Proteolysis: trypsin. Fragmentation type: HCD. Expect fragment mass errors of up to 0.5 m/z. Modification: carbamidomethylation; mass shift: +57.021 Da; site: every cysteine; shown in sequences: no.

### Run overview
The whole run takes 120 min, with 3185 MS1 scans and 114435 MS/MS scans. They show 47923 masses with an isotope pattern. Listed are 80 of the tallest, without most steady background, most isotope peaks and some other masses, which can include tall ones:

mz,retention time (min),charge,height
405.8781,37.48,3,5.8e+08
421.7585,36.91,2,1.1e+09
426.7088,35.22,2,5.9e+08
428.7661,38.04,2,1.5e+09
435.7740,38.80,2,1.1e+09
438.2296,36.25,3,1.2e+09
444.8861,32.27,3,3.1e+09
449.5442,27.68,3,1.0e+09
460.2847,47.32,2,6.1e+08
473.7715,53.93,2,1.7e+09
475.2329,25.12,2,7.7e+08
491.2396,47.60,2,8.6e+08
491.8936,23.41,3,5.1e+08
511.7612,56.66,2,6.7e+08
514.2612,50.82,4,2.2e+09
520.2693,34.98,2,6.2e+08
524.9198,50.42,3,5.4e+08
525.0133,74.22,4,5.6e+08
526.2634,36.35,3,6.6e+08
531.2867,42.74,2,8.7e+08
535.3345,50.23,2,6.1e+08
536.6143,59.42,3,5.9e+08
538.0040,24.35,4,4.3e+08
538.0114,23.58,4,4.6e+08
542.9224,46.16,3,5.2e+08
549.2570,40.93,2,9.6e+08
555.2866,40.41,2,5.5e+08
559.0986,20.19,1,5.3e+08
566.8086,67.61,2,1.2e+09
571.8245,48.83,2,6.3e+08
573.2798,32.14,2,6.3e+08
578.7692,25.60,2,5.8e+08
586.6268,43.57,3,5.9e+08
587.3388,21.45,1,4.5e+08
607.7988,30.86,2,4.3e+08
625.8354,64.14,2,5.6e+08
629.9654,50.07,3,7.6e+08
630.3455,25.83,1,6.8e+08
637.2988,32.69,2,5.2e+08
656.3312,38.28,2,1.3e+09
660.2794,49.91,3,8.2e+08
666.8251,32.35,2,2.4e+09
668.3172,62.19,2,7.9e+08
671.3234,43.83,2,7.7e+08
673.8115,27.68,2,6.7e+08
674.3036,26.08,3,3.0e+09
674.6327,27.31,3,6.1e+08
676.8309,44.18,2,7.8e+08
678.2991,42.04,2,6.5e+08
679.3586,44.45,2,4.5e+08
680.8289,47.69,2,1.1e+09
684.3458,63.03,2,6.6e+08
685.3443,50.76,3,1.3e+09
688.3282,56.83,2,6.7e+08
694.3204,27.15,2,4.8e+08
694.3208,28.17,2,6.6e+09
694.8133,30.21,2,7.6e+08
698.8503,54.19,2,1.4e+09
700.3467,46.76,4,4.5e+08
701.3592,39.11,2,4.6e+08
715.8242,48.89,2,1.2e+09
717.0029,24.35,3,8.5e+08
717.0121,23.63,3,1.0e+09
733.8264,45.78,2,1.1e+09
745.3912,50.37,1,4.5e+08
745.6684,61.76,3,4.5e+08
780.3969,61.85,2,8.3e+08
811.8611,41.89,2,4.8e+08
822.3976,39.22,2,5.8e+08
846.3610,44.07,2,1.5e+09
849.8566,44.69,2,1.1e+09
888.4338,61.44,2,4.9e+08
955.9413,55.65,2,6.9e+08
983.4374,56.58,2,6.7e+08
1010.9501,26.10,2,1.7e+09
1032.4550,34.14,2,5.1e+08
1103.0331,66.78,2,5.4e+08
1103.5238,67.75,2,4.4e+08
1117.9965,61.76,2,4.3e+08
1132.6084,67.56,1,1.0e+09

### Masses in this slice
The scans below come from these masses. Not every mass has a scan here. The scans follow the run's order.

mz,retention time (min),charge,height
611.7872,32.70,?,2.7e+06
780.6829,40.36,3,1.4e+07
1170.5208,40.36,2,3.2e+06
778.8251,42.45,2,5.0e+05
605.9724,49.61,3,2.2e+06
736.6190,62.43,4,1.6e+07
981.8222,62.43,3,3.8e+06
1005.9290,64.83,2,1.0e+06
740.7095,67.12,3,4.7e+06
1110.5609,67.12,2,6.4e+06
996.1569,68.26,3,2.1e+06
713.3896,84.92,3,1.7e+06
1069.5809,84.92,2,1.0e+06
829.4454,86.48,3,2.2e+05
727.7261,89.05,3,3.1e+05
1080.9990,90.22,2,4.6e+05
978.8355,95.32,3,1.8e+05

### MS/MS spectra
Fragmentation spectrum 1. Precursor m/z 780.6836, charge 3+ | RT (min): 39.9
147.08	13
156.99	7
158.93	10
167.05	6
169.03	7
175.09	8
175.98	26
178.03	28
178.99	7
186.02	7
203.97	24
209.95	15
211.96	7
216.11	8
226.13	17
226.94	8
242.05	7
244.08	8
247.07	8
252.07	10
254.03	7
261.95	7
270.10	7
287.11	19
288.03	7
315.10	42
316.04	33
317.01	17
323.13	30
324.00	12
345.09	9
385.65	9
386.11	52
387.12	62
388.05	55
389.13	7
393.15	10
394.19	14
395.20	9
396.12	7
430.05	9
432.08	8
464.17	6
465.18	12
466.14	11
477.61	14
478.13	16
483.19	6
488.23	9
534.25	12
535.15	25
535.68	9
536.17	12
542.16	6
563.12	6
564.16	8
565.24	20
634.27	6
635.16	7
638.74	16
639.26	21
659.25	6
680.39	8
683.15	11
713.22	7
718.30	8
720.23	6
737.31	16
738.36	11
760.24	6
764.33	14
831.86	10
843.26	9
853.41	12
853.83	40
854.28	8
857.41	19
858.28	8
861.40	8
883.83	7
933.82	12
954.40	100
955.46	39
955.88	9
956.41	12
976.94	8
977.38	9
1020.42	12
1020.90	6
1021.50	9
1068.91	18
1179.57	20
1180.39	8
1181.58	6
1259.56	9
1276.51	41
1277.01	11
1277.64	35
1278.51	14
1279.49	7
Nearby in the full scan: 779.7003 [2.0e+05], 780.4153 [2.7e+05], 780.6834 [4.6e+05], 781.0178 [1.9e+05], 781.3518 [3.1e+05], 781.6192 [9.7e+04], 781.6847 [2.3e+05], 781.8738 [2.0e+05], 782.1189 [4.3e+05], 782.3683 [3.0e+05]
Match: [Carbamyl]-CPSSCPATCPPKPPTCAPGVR (0.90)
Peak identities: 954.40 y9, 1276.51 y12, 853.83 y16^2, 955.46 y9 M+1, 175.98 a1, 203.97 b1, 639.26 y12^2, 1179.57 y11, 857.41 y8, 1068.91 y20^2, 1020.42 y19^2, 1259.56 y12-NH3, 977.38 y18^2, 858.28 y8 M+1, 1180.39 y11 M+1, 175.09 y1, 635.16 b5, 659.25 y6

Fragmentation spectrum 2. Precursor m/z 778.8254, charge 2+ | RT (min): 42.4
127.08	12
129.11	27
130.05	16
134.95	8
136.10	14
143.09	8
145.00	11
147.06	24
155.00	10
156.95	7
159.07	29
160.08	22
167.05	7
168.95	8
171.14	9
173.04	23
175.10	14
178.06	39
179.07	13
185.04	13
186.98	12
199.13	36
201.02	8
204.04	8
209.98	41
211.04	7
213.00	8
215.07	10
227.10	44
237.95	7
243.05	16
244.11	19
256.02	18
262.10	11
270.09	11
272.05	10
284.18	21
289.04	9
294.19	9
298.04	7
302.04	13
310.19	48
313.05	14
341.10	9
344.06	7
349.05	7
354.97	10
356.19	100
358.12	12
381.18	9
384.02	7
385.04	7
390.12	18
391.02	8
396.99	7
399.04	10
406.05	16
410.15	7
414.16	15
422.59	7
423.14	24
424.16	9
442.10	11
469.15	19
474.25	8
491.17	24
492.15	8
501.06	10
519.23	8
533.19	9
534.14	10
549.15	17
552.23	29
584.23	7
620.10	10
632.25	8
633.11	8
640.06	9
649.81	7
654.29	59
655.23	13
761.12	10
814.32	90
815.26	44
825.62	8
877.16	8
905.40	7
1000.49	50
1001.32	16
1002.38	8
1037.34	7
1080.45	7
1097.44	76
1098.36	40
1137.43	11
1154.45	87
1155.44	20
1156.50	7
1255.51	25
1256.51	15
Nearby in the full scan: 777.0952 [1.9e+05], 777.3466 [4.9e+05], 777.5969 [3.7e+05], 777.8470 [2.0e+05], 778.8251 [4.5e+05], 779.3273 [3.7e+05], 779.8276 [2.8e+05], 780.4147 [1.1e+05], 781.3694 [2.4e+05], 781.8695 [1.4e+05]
Match: DGETGPWCYTTNR (0.99)
Peak identities: 814.32 y6, 1154.45 y9, 1097.44 y8, 654.29 y5, 1000.49 y7, 815.26 y6 M+1, 1098.36 y8 M+1, 159.07 imm. W, 1255.51 y10, 491.17 y4, 173.04 b2, 1155.44 y9 M+1, 390.12 y3, 1001.32 y7 M+1, 1256.51 y10 M+1, 136.10 imm. Y, 175.10 y1, 655.23 y5 M+1, 302.04 b3, 442.10 b5-H2O, 145.00 a2, 1137.43 y9-NH3, 155.00 b2-H2O, 289.04 y2, 492.15 y4 M+1, 474.25 y4-NH3, 1080.45 y8-NH3

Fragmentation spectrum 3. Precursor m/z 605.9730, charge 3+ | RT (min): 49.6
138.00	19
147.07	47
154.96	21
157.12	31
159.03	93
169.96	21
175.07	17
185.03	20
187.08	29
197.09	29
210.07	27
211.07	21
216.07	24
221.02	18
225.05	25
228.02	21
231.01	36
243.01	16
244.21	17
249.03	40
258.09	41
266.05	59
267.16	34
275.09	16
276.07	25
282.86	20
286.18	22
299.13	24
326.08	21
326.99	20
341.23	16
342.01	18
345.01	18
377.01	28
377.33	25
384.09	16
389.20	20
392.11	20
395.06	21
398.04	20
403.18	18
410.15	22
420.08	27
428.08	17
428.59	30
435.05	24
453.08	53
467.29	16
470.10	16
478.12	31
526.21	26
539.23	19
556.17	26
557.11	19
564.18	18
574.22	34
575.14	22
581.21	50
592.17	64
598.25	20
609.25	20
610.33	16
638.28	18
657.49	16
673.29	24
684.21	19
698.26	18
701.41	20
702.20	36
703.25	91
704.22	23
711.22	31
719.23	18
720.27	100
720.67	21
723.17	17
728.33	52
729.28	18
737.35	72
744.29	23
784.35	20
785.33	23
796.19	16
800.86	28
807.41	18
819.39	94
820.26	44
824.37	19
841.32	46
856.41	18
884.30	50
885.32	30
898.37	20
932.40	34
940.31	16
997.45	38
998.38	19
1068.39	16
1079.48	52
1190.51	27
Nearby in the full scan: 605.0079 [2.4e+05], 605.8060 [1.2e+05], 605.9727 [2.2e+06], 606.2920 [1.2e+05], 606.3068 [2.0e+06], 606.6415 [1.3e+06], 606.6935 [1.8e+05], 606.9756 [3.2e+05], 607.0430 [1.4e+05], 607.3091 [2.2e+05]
Match: GVWEHQFLVQNTTEK (0.99)
Peak identities: 720.27 y6, 819.39 y7, 159.03 imm. W, 737.35 y12^2 or b6, 592.17 y5, 1079.48 y9, 884.30 b7, 147.07 y1, 820.26 y7 M+1, 997.45 b8, 932.40 y8, 157.12 b2, 478.12 y4, 885.32 b7 M+1, 377.01 y3, 276.07 y2, 673.29 y11^2, 410.15 y7^2, 609.25 b5, 998.38 b8 M+1, 719.23 b6-H2O

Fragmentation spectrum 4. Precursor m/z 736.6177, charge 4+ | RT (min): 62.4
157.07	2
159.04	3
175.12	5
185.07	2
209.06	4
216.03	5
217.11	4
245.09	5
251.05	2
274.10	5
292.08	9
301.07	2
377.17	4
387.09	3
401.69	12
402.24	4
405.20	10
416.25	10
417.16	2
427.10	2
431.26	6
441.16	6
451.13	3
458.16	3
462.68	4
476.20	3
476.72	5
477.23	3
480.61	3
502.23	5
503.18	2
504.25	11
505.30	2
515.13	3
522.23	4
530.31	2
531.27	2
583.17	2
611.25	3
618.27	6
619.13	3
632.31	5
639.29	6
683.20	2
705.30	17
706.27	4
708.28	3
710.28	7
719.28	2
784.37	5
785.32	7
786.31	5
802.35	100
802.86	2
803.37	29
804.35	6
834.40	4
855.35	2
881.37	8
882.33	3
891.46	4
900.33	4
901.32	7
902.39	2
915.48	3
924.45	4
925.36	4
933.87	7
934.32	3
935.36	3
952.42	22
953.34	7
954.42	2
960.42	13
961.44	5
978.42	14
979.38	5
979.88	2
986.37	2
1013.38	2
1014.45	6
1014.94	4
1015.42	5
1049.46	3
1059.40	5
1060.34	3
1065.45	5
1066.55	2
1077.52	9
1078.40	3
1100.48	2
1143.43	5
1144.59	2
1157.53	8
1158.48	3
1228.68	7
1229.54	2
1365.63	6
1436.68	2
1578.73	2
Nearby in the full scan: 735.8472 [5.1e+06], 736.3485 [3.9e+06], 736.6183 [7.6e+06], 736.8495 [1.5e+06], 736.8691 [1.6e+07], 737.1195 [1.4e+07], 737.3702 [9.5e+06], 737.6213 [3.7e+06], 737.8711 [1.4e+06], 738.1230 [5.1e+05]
Match: GPHLVQSDGSVPFWAHAGNAIPSSDQIR (0.99)
Peak identities: 802.35 y7, 705.30 y6, 978.42 b10, 960.42 b10-H2O, 401.69 y7^2, 504.25 b5, 416.25 y3, 405.20 b4, 1077.52 b11, 292.08 b3, 1157.53 y11, 785.32 y7-NH3, 1228.68 y12, 618.27 y5, 1365.63 y13, 175.12 y1, 274.10 b3-H2O, 632.31 b6, 784.37 y7-H2O, 891.46 b9, 1014.94 b20^2, 706.27 y6 M+1, 834.40 b8, 1158.48 y11 M+1, 1078.40 b11 M+1, 619.13 y5 M+1, 915.48 y8, 159.04 imm. W, 1229.54 y12 M+1, 1578.73 b15, 417.16 y3 M+1, 505.30 b5 M+1, 531.27 y4, 1436.68 y14, 157.07 y1-H2O, 1100.48 y10

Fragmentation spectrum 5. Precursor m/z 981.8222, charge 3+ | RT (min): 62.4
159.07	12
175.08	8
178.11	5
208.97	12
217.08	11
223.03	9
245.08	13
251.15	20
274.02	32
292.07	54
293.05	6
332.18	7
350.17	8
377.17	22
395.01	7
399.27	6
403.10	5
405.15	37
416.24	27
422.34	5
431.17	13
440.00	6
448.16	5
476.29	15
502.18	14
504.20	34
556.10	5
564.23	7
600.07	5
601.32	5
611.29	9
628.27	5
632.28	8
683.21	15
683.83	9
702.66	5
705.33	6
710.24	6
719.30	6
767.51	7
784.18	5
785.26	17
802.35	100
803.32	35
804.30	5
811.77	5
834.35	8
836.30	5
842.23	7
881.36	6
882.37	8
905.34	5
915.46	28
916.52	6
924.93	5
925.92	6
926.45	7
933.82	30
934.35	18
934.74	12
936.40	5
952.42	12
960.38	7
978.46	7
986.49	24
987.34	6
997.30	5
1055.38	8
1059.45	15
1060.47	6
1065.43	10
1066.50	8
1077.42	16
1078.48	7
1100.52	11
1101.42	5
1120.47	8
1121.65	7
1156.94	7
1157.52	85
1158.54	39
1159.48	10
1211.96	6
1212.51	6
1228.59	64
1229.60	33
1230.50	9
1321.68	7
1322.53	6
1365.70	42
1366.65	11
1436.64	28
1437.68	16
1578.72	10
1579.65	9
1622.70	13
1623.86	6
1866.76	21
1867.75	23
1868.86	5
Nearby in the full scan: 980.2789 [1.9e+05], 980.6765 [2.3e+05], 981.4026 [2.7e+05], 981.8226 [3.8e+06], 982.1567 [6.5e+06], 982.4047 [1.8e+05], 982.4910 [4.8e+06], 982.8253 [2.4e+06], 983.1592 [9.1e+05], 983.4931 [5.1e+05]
The same neutral mass as scan 4, in a different charge state and at about the same time. Shared peaks include that scan's y6, y7, y8, y10, y11, y12, y13 and y14.
Match: GPHLVQSDGSVPFWAHAGNAIPSSDQIR (0.99)
Peak identities: 802.35 y7, 1157.52 y11, 1228.59 y12, 292.07 b3, 1365.70 y13, 1158.54 y11 M+1, 405.15 b4, 803.32 y7 M+1, 504.20 b5, 1229.60 y12 M+1, 274.02 b3-H2O, 933.82 y17^2, 915.46 y8, 1436.64 y14, 416.24 y3, 986.49 y9, 1867.75 y17 M+1, 377.17 a4, 1866.76 y17, 785.26 y7-NH3, 1077.42 b11, 1437.68 y14 M+1, 683.21 y13^2, 1059.45 b11-H2O, 476.29 a5, 1622.70 y15, 159.07 imm. W, 1100.52 y10, 1366.65 y13 M+1, 1578.72 b15, 1579.65 b15 M+1, 1055.38 y20^2, 1120.47 b22^2, 175.08 y1, 834.35 b8, 632.28 b6, 978.46 b10, 1078.48 b11 M+1, 1321.68 b13, 960.38 b10-H2O, 987.34 y9 M+1, 719.30 b7, 916.52 y8 M+1, 1623.86 y15 M+1, 399.27 y3-NH3, 1322.53 b13 M+1, 705.33 y6, 601.32 y5-NH3, 1101.42 y10 M+1, 811.77 y15^2

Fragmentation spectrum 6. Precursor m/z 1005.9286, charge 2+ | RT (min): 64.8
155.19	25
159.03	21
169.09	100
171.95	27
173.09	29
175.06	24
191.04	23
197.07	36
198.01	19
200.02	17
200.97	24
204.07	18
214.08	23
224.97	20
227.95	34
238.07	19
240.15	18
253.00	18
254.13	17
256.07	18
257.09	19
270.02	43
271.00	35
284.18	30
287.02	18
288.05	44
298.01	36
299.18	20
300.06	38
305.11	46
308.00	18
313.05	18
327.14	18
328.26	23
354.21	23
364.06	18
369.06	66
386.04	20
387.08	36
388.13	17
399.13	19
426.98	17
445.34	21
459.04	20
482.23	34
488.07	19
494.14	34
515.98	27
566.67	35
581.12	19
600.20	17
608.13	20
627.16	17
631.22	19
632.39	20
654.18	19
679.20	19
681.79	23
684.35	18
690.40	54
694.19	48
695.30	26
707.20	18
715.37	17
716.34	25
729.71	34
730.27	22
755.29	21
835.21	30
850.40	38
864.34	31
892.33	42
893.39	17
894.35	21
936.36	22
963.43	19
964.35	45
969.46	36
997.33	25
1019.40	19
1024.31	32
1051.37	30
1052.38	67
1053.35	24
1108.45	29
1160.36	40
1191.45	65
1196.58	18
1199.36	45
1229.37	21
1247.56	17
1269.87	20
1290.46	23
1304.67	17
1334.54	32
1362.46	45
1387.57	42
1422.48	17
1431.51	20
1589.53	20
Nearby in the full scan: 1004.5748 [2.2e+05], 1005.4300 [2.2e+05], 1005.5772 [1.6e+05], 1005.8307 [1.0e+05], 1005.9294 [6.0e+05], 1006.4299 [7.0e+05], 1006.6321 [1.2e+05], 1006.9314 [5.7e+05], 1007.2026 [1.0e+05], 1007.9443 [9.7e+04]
Match: SDPVGDLAHCFYSGTVNGD (0.99)
Peak identities: 1052.38 b10, 305.11 y3, 1199.36 b11, 1362.46 b12, 288.05 y3-NH3, 892.33 b9, 300.06 b3, 387.08 y4-NH3, 1053.35 b10 M+1, 175.06 a2, 191.04 y2, 755.29 b8, 1431.51 b13-H2O, 1589.53 b15-H2O, 399.13 b4, 631.22 y7-H2O, 287.02 y3-H2O, 684.35 b7, 893.39 b9 M+1, 600.20 b11^2

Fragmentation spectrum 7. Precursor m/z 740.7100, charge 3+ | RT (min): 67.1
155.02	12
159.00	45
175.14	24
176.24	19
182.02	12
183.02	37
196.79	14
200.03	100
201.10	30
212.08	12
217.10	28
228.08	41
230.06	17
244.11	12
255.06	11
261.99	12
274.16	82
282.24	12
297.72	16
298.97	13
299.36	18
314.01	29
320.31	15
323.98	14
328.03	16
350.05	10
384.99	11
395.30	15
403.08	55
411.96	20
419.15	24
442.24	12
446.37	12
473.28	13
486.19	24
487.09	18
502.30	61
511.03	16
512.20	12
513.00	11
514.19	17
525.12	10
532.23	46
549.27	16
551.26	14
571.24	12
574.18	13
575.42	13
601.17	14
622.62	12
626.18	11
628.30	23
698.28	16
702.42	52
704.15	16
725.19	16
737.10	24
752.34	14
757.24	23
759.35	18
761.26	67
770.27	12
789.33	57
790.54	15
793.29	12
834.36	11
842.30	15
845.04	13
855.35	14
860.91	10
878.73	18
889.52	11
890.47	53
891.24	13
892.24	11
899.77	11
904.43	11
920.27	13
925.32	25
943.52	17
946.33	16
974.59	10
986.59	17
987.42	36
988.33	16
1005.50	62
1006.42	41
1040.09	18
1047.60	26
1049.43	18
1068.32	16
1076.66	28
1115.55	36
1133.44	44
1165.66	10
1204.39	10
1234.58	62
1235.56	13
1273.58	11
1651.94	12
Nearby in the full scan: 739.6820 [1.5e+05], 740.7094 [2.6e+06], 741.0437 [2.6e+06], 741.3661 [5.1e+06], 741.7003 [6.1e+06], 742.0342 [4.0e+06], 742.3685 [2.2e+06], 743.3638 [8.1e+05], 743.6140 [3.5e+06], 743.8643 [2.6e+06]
Match: NLAQFPDTVTGADTSSLVEVR (0.99)
Peak identities: 200.03 a2, 274.16 y2, 1234.58 y12, 1005.50 y9, 502.30 y4, 789.33 y7, 403.08 y3, 890.47 y8, 702.42 y6, 1133.44 y11, 228.08 b2, 1006.42 y9 M+1, 1076.66 y10, 175.14 y1, 986.59 b9, 395.30 y7^2, 574.18 b5, 1235.56 y12 M+1

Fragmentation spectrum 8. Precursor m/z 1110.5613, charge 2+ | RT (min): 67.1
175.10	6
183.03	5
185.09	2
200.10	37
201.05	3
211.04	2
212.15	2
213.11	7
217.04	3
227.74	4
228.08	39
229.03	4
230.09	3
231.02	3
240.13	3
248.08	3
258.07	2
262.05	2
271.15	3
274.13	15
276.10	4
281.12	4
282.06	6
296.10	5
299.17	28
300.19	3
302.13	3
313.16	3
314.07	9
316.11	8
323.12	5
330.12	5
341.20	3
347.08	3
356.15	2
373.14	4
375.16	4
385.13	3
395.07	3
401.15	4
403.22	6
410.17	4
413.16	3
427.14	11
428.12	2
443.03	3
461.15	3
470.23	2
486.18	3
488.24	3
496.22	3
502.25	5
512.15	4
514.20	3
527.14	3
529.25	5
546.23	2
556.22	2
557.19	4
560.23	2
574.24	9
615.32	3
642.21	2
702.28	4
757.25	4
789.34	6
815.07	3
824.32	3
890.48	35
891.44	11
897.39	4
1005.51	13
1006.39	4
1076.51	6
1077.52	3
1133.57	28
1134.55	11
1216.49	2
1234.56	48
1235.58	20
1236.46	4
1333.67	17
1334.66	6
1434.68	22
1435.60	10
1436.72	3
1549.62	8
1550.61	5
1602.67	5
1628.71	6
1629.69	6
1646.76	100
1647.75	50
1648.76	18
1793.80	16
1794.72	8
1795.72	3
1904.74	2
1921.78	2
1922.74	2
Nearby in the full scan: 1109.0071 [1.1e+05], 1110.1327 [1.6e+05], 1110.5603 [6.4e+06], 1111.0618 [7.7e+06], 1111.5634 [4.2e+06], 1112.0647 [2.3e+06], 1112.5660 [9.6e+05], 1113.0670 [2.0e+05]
The same neutral mass as scan 7, at another charge and at about the same time. Recurring here: that scan's y4, y6, y7, y8, y9, y10, y11 and y12.
Match: NLAQFPDTVTGADTSSLVEVR (0.99)
Peak identities: 1646.76 y16, 1647.75 y16 M+1, 1234.56 y12, 228.08 b2, 200.10 a2, 890.48 y8, 1133.57 y11, 299.17 b3, 1434.68 y14, 1235.58 y12 M+1, 1333.67 y13, 1793.80 y17, 274.13 y2, 1005.51 y9, 427.14 b4, 891.44 y8 M+1, 1134.55 y11 M+1, 1435.60 y14 M+1, 574.24 b5, 1549.62 y15, 1794.72 y17 M+1, 282.06 b3-NH3, 1076.51 y10, 175.10 y1, 1334.66 y13 M+1, 403.22 y3, 789.34 y7, 1628.71 y16-H2O, 502.25 y4, 1550.61 y15 M+1, 1006.39 y9 M+1, 557.19 b5-NH3, 702.28 y6, 410.17 b4-NH3, 897.39 y17^2, 281.12 b3-H2O, 615.32 y5, 1077.52 y10 M+1, 271.15 a3, 385.13 y3-H2O, 428.12 b4 M+1, 211.04 b2-NH3, 546.23 a5, 1216.49 y12-H2O, 556.22 b5-H2O

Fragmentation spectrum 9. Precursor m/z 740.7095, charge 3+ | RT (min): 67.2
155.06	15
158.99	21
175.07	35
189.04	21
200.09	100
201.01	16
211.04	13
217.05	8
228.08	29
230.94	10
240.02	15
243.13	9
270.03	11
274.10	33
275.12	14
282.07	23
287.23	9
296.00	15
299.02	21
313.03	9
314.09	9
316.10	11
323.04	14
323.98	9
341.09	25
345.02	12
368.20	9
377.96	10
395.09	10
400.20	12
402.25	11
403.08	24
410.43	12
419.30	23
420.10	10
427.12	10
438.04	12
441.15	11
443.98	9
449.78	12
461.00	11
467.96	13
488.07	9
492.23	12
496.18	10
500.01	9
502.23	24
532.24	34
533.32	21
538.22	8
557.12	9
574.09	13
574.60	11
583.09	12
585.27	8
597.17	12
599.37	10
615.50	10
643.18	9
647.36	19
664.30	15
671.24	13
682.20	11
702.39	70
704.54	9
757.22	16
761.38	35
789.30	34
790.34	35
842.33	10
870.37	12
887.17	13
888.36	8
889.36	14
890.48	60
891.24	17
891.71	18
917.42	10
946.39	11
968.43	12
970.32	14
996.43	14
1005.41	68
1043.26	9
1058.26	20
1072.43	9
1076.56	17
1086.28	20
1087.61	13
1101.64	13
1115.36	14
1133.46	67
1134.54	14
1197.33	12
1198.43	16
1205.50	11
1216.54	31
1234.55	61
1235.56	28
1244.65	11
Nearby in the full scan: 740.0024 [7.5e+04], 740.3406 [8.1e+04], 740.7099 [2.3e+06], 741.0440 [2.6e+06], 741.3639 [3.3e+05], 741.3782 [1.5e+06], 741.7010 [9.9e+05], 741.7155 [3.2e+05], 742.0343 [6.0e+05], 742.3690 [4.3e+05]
The same neutral mass as scan 8, in a different charge state and at about the same time. The peaks in common include that scan's y4, y6, y7, y8, y9, y10, y11 and y12.
Match: NLAQFPDTVTGADTSSLVEVR (0.99)
Peak identities: 200.09 a2, 702.39 y6, 1005.41 y9, 1133.46 y11, 1234.55 y12, 890.48 y8, 175.07 y1, 789.30 y7, 274.10 y2, 228.08 b2, 1235.56 y12 M+1, 403.08 y3, 502.23 y4, 282.07 b3-NH3, 299.02 b3, 1076.56 y10, 1134.54 y11 M+1, 211.04 b2-NH3, 671.24 b6, 870.37 b8-NH3, 968.43 b9-H2O, 427.12 b4

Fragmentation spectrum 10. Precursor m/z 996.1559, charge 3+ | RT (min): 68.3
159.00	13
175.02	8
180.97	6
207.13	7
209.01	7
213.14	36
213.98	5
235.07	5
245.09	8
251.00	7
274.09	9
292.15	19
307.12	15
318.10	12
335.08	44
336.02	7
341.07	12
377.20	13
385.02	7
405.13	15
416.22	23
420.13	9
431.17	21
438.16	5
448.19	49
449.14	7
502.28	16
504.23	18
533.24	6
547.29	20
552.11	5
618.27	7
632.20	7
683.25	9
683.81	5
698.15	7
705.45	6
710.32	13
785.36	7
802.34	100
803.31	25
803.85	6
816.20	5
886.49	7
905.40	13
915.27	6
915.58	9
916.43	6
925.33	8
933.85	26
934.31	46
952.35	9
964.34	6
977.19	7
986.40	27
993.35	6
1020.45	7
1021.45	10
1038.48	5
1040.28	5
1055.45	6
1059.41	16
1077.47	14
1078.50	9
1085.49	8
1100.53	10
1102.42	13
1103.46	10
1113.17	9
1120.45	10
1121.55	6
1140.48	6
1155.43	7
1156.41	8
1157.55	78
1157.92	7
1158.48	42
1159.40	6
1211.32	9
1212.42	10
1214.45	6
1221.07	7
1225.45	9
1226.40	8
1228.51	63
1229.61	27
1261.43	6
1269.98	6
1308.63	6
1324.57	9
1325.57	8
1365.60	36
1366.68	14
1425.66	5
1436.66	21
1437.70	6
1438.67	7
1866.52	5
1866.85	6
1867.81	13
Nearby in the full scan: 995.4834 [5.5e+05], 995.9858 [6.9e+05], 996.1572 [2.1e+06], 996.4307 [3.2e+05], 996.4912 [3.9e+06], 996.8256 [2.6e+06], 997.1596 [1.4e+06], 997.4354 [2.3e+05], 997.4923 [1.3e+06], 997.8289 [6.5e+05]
Against scan 5, the neutral mass is about 43.00 Da heavier. The peaks in common include that scan's y9, y10, y11, y13, y14, y17, y17^2 and y20^2. Moved by the same mass: scan 5's b3 to 335.08, b4 to 448.19, b5 to 547.29, b10 to 1021.45, b11 to 1120.45.
Match: [Carbamyl]-GPHLVQSDGSVPFWAHAGNAIPSSDQIR (0.80)
Peak identities: 802.34 y7, 1157.55 y11, 1228.51 y12 or b24^2, 448.19 b4, 335.08 b3, 1365.60 y13, 986.40 y9, 933.85 y17^2, 803.31 y7 M+1, 416.22 y3, 1436.66 y14, 547.29 b5, 307.12 a3, 1366.68 y13 M+1, 710.32 y14-NH3^2 or y14-H2O^2, 159.00 imm. W, 1102.42 b11-H2O, 318.10 b3-NH3, 1021.45 b10, 1120.45 b11, 1100.53 y10, 1113.17 y21^2, 420.13 a4, 683.25 y13^2 or b13^2, 915.58 b17^2 or y8, 274.09 b5^2, 175.02 y1, 1156.41 y22^2, 785.36 y7-NH3, 1221.07 y23^2, 449.14 b4 M+1, 618.27 y5, 1269.98 y24^2, 1866.85 y17, 1437.70 y14 M+1, 1055.45 y20^2, 1121.55 b11 M+1, 1140.48 y11-NH3

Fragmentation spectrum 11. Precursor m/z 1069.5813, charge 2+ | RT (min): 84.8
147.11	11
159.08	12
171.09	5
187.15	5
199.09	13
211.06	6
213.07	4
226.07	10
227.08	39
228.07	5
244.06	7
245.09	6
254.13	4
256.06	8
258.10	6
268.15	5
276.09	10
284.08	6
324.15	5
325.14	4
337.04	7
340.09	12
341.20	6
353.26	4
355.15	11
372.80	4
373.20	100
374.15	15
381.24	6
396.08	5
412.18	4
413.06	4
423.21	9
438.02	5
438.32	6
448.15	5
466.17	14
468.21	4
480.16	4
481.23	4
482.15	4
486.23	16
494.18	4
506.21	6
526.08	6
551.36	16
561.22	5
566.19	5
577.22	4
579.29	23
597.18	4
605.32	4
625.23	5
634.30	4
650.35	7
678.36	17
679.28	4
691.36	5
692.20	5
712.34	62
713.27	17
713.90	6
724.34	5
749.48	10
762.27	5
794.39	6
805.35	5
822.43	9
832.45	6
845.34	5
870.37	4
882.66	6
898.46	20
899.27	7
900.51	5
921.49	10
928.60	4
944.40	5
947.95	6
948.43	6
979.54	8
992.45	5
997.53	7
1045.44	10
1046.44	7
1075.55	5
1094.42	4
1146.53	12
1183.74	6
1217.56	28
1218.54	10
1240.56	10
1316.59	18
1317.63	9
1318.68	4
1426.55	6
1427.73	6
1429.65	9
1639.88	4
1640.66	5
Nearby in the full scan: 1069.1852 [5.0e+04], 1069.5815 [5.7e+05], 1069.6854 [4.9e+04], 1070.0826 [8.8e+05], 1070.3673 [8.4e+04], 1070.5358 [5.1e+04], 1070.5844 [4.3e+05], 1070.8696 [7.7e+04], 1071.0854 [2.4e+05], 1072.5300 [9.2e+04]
Match: DKPTGPLLVATFWPELPEK (0.99)
Peak identities: 373.20 y3, 712.34 y6, 227.08 b2-NH3, 1217.56 y10, 579.29 b6-NH3, 898.46 y7, 1316.59 y11, 713.27 y6 M+1, 486.23 y4, 374.15 y3 M+1, 159.08 imm. W, 1146.53 y9, 147.11 y1, 355.15 y3-H2O, 1218.54 y10 M+1, 1240.56 b12, 1045.44 y8, 226.07 b2-H2O, 276.09 y2, 921.49 b9, 822.43 b8, 1317.63 y11 M+1, 1429.65 y12, 244.06 b2, 1046.44 y8 M+1, 899.27 y7 M+1, 258.10 y2-H2O, 794.39 a8, 947.95 y17^2, 805.35 b8-NH3, 324.15 b3-NH3, 992.45 b10, 691.36 b7-H2O, 1075.55 b11-H2O, 482.15 b5-NH3, 1639.88 y14, 597.18 y5-H2O, 468.21 y4-H2O

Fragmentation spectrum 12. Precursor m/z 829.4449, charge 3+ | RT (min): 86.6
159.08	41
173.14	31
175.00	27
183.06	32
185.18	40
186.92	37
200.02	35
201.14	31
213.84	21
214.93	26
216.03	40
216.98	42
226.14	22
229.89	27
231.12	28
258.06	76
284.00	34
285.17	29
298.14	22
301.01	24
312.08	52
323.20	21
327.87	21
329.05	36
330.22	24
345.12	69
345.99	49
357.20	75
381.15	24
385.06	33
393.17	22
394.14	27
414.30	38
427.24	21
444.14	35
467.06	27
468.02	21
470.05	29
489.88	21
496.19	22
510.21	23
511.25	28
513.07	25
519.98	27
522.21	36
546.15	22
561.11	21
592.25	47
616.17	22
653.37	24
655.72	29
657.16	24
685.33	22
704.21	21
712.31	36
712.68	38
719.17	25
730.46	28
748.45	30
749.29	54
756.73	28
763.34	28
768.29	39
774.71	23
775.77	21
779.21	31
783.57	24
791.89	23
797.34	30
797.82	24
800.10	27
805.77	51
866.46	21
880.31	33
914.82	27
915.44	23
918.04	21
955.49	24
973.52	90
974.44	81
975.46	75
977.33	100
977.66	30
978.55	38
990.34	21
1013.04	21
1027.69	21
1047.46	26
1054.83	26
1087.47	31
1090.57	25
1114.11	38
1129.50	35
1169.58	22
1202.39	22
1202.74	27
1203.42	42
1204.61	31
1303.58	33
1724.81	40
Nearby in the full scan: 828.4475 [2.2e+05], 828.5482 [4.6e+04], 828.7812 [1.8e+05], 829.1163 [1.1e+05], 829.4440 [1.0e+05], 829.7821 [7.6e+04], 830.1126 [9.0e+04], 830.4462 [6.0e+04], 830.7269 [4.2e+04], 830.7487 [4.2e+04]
Match: [Carbamyl]-DVVLTQTPLSLSVIPGGTASISCK (0.40)
Peak identities: 977.33 y10, 258.06 b2, 357.20 b3, 159.08 b1, 329.05 a3, 880.31 y9, 748.45 y7-H2O, 394.14 y3, 1047.46 b21^2, 1090.57 y11

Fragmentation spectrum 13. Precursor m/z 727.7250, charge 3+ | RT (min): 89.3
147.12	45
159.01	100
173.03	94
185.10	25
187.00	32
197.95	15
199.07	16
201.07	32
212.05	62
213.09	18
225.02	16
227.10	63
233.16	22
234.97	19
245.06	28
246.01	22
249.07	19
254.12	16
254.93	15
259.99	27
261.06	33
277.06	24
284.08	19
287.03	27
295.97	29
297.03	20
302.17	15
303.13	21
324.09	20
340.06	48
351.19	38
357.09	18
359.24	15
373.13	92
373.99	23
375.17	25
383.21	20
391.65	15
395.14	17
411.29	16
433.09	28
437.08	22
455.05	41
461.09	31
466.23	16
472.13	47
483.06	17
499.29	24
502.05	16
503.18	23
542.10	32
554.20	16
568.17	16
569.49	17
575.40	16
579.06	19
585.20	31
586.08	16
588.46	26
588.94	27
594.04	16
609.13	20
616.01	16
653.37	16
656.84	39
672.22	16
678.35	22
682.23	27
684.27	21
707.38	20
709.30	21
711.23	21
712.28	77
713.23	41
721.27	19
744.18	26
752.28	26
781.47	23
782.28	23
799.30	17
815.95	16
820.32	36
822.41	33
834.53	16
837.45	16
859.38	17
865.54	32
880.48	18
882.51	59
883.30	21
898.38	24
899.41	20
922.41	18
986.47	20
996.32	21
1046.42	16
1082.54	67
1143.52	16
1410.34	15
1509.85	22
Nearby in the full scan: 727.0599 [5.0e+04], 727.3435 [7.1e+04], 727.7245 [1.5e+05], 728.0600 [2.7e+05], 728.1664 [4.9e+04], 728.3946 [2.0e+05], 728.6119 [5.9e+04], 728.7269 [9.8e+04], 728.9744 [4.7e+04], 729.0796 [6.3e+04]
Relative to scan 11, this peptide measures about 43.01 Da heavier. The peaks in common include scan 11's y1, y3, y6 and y7. Moved by the same mass: that scan's b2 to 287.03, b8 to 865.54.
Match: [Carbamyl]-DKPTGPLLVATFWPELPEK (0.85)
Peak identities: 373.13 y3, 712.28 y6, 147.12 y1, 713.23 y6 M+1, 820.32 y14^2, 865.54 b8, 187.00 y3^2, 542.10 b5, 287.03 b2, 752.28 b7, 898.38 y7, 373.99 y3 M+1, 609.13 y10^2, 880.48 y7-H2O, 483.06 b9^2

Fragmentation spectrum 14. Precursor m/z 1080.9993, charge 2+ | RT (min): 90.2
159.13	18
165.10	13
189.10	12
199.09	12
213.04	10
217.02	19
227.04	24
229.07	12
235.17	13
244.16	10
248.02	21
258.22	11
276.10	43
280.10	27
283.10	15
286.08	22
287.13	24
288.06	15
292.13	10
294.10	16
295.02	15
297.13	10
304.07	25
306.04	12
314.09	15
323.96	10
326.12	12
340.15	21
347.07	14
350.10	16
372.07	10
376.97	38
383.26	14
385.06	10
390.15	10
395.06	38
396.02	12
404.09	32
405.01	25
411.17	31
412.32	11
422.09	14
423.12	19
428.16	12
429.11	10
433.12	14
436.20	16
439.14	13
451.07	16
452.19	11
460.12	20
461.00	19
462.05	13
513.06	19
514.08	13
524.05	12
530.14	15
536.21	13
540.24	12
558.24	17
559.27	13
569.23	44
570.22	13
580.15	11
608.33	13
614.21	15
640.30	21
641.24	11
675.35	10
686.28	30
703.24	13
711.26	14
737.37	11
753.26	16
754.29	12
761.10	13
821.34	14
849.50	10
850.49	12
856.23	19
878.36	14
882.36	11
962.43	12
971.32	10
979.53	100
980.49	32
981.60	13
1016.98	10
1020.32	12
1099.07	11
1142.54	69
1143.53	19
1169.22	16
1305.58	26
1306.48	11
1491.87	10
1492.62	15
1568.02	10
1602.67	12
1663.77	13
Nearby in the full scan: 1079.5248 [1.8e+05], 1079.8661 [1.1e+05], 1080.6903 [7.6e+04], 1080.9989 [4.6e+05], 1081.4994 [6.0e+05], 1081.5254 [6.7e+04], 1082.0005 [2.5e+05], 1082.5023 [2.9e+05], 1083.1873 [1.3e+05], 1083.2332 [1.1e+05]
Match: FSCFQWYYPELAFQFK (0.99)
Peak identities: 979.53 y8, 1142.54 y9, 569.23 y4, 276.10 y2-H2O, 376.97 b3-H2O, 395.06 b3, 980.49 y8 M+1, 404.09 y3-H2O, 1305.58 y10, 640.30 y5, 856.23 b6, 217.02 b2-H2O, 1143.53 y9 M+1, 159.13 imm. W, 294.10 y2, 753.26 y6, 422.09 y3, 235.17 b2, 570.22 y4 M+1, 962.43 y8-NH3, 1602.67 y12-NH3, 396.02 b3 M+1, 524.05 b4-H2O, 1306.48 y10 M+1, 882.36 y7, 641.24 y5 M+1

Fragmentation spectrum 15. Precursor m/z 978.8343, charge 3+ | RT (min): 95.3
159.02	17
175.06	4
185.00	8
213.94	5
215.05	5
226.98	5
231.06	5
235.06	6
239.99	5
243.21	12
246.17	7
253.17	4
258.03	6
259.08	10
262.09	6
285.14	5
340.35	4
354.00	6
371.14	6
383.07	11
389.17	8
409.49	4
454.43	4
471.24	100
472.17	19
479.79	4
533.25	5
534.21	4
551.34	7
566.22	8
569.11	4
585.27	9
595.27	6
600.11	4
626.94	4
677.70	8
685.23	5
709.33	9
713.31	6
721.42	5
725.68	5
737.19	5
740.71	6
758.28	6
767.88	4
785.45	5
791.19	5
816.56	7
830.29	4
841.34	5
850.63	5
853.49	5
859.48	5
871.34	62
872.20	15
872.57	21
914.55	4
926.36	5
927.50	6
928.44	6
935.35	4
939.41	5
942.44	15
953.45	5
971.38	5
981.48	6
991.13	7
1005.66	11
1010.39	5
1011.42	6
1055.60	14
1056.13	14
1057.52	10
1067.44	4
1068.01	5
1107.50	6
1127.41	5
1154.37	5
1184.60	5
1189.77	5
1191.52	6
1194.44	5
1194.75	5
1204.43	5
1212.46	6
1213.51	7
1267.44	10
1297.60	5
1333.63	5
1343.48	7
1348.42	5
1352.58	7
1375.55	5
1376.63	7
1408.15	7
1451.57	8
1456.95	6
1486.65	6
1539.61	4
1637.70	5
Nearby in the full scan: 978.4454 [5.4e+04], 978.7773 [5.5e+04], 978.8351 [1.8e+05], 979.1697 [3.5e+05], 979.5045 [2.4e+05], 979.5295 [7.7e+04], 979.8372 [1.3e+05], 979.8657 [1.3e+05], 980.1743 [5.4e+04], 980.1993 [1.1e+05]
Match: LAWPSLLTADSGYYVLELAPSTDPGAAR (0.99)
Peak identities: 471.24 y5, 871.34 y9, 472.17 y5 M+1, 159.02 imm. W, 942.44 y10, 872.20 y9 M+1, 1055.60 y11, 185.00 b2, 246.17 y2, 1212.46 b12, 371.14 b3, 1297.60 y13, 953.45 b9, 1184.60 y12, 1637.70 b15, 175.06 y1

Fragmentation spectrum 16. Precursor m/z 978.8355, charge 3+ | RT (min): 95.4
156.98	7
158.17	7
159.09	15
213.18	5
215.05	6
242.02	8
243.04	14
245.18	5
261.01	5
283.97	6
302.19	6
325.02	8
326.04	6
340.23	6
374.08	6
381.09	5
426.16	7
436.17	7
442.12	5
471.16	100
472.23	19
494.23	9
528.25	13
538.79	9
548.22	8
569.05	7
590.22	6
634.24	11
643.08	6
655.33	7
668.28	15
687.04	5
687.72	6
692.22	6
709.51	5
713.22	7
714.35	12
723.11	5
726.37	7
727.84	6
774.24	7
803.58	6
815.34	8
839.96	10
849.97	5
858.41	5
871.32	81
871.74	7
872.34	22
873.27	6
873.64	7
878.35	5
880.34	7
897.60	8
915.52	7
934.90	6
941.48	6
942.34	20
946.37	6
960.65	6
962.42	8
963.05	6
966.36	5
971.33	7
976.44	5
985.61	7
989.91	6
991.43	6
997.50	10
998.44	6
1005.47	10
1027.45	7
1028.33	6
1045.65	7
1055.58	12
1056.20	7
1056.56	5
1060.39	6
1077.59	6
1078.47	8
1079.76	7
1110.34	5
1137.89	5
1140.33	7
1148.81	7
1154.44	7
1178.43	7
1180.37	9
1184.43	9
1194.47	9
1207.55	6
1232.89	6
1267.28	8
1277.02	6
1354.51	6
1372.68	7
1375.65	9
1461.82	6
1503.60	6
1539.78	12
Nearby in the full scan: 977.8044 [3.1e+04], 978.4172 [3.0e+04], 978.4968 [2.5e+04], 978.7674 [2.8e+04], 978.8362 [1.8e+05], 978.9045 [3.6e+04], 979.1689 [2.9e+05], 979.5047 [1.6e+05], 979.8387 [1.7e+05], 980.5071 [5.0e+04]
The same precursor as scan 15 and at about the same time. Shared peaks include that scan's y5, y9, y10, y11 and y12.
Match: LAWPSLLTADSGYYVLELAPSTDPGAAR (0.99)
Peak identities: 471.16 y5, 871.32 y9, 942.34 y10, 472.23 y5 M+1, 668.28 b6, 159.09 imm. W, 528.25 y11^2, 1055.58 y11, 997.50 b18^2, 1194.47 b12-H2O, 1184.43 y12, 1375.65 b13 or y26^2, 774.24 y8, 436.17 y9^2, 1077.59 y21^2, 374.08 y4, 991.43 y19^2

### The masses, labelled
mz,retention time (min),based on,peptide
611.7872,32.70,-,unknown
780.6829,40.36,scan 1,[Carbamyl]-CPSSCPATCPPKPPTCAPGVR
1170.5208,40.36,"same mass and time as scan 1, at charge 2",[Carbamyl]-CPSSCPATCPPKPPTCAPGVR
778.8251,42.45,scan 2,DGETGPWCYTTNR
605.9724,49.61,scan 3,GVWEHQFLVQNTTEK
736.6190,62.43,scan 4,GPHLVQSDGSVPFWAHAGNAIPSSDQIR
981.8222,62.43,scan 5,GPHLVQSDGSVPFWAHAGNAIPSSDQIR
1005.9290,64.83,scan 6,SDPVGDLAHCFYSGTVNGD
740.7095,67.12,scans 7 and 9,NLAQFPDTVTGADTSSLVEVR
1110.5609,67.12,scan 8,NLAQFPDTVTGADTSSLVEVR
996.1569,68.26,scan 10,[Carbamyl]-GPHLVQSDGSVPFWAHAGNAIPSSDQIR (uncertain)
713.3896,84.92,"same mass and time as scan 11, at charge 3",DKPTGPLLVATFWPELPEK
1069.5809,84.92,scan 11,DKPTGPLLVATFWPELPEK
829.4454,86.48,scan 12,[Carbamyl]-DVVLTQTPLSLSVIPGGTASISCK (only a guess)
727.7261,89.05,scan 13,[Carbamyl]-DKPTGPLLVATFWPELPEK
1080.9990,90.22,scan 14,FSCFQWYYPELAFQFK
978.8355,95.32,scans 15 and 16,LAWPSLLTADSGYYVLELAPSTDPGAAR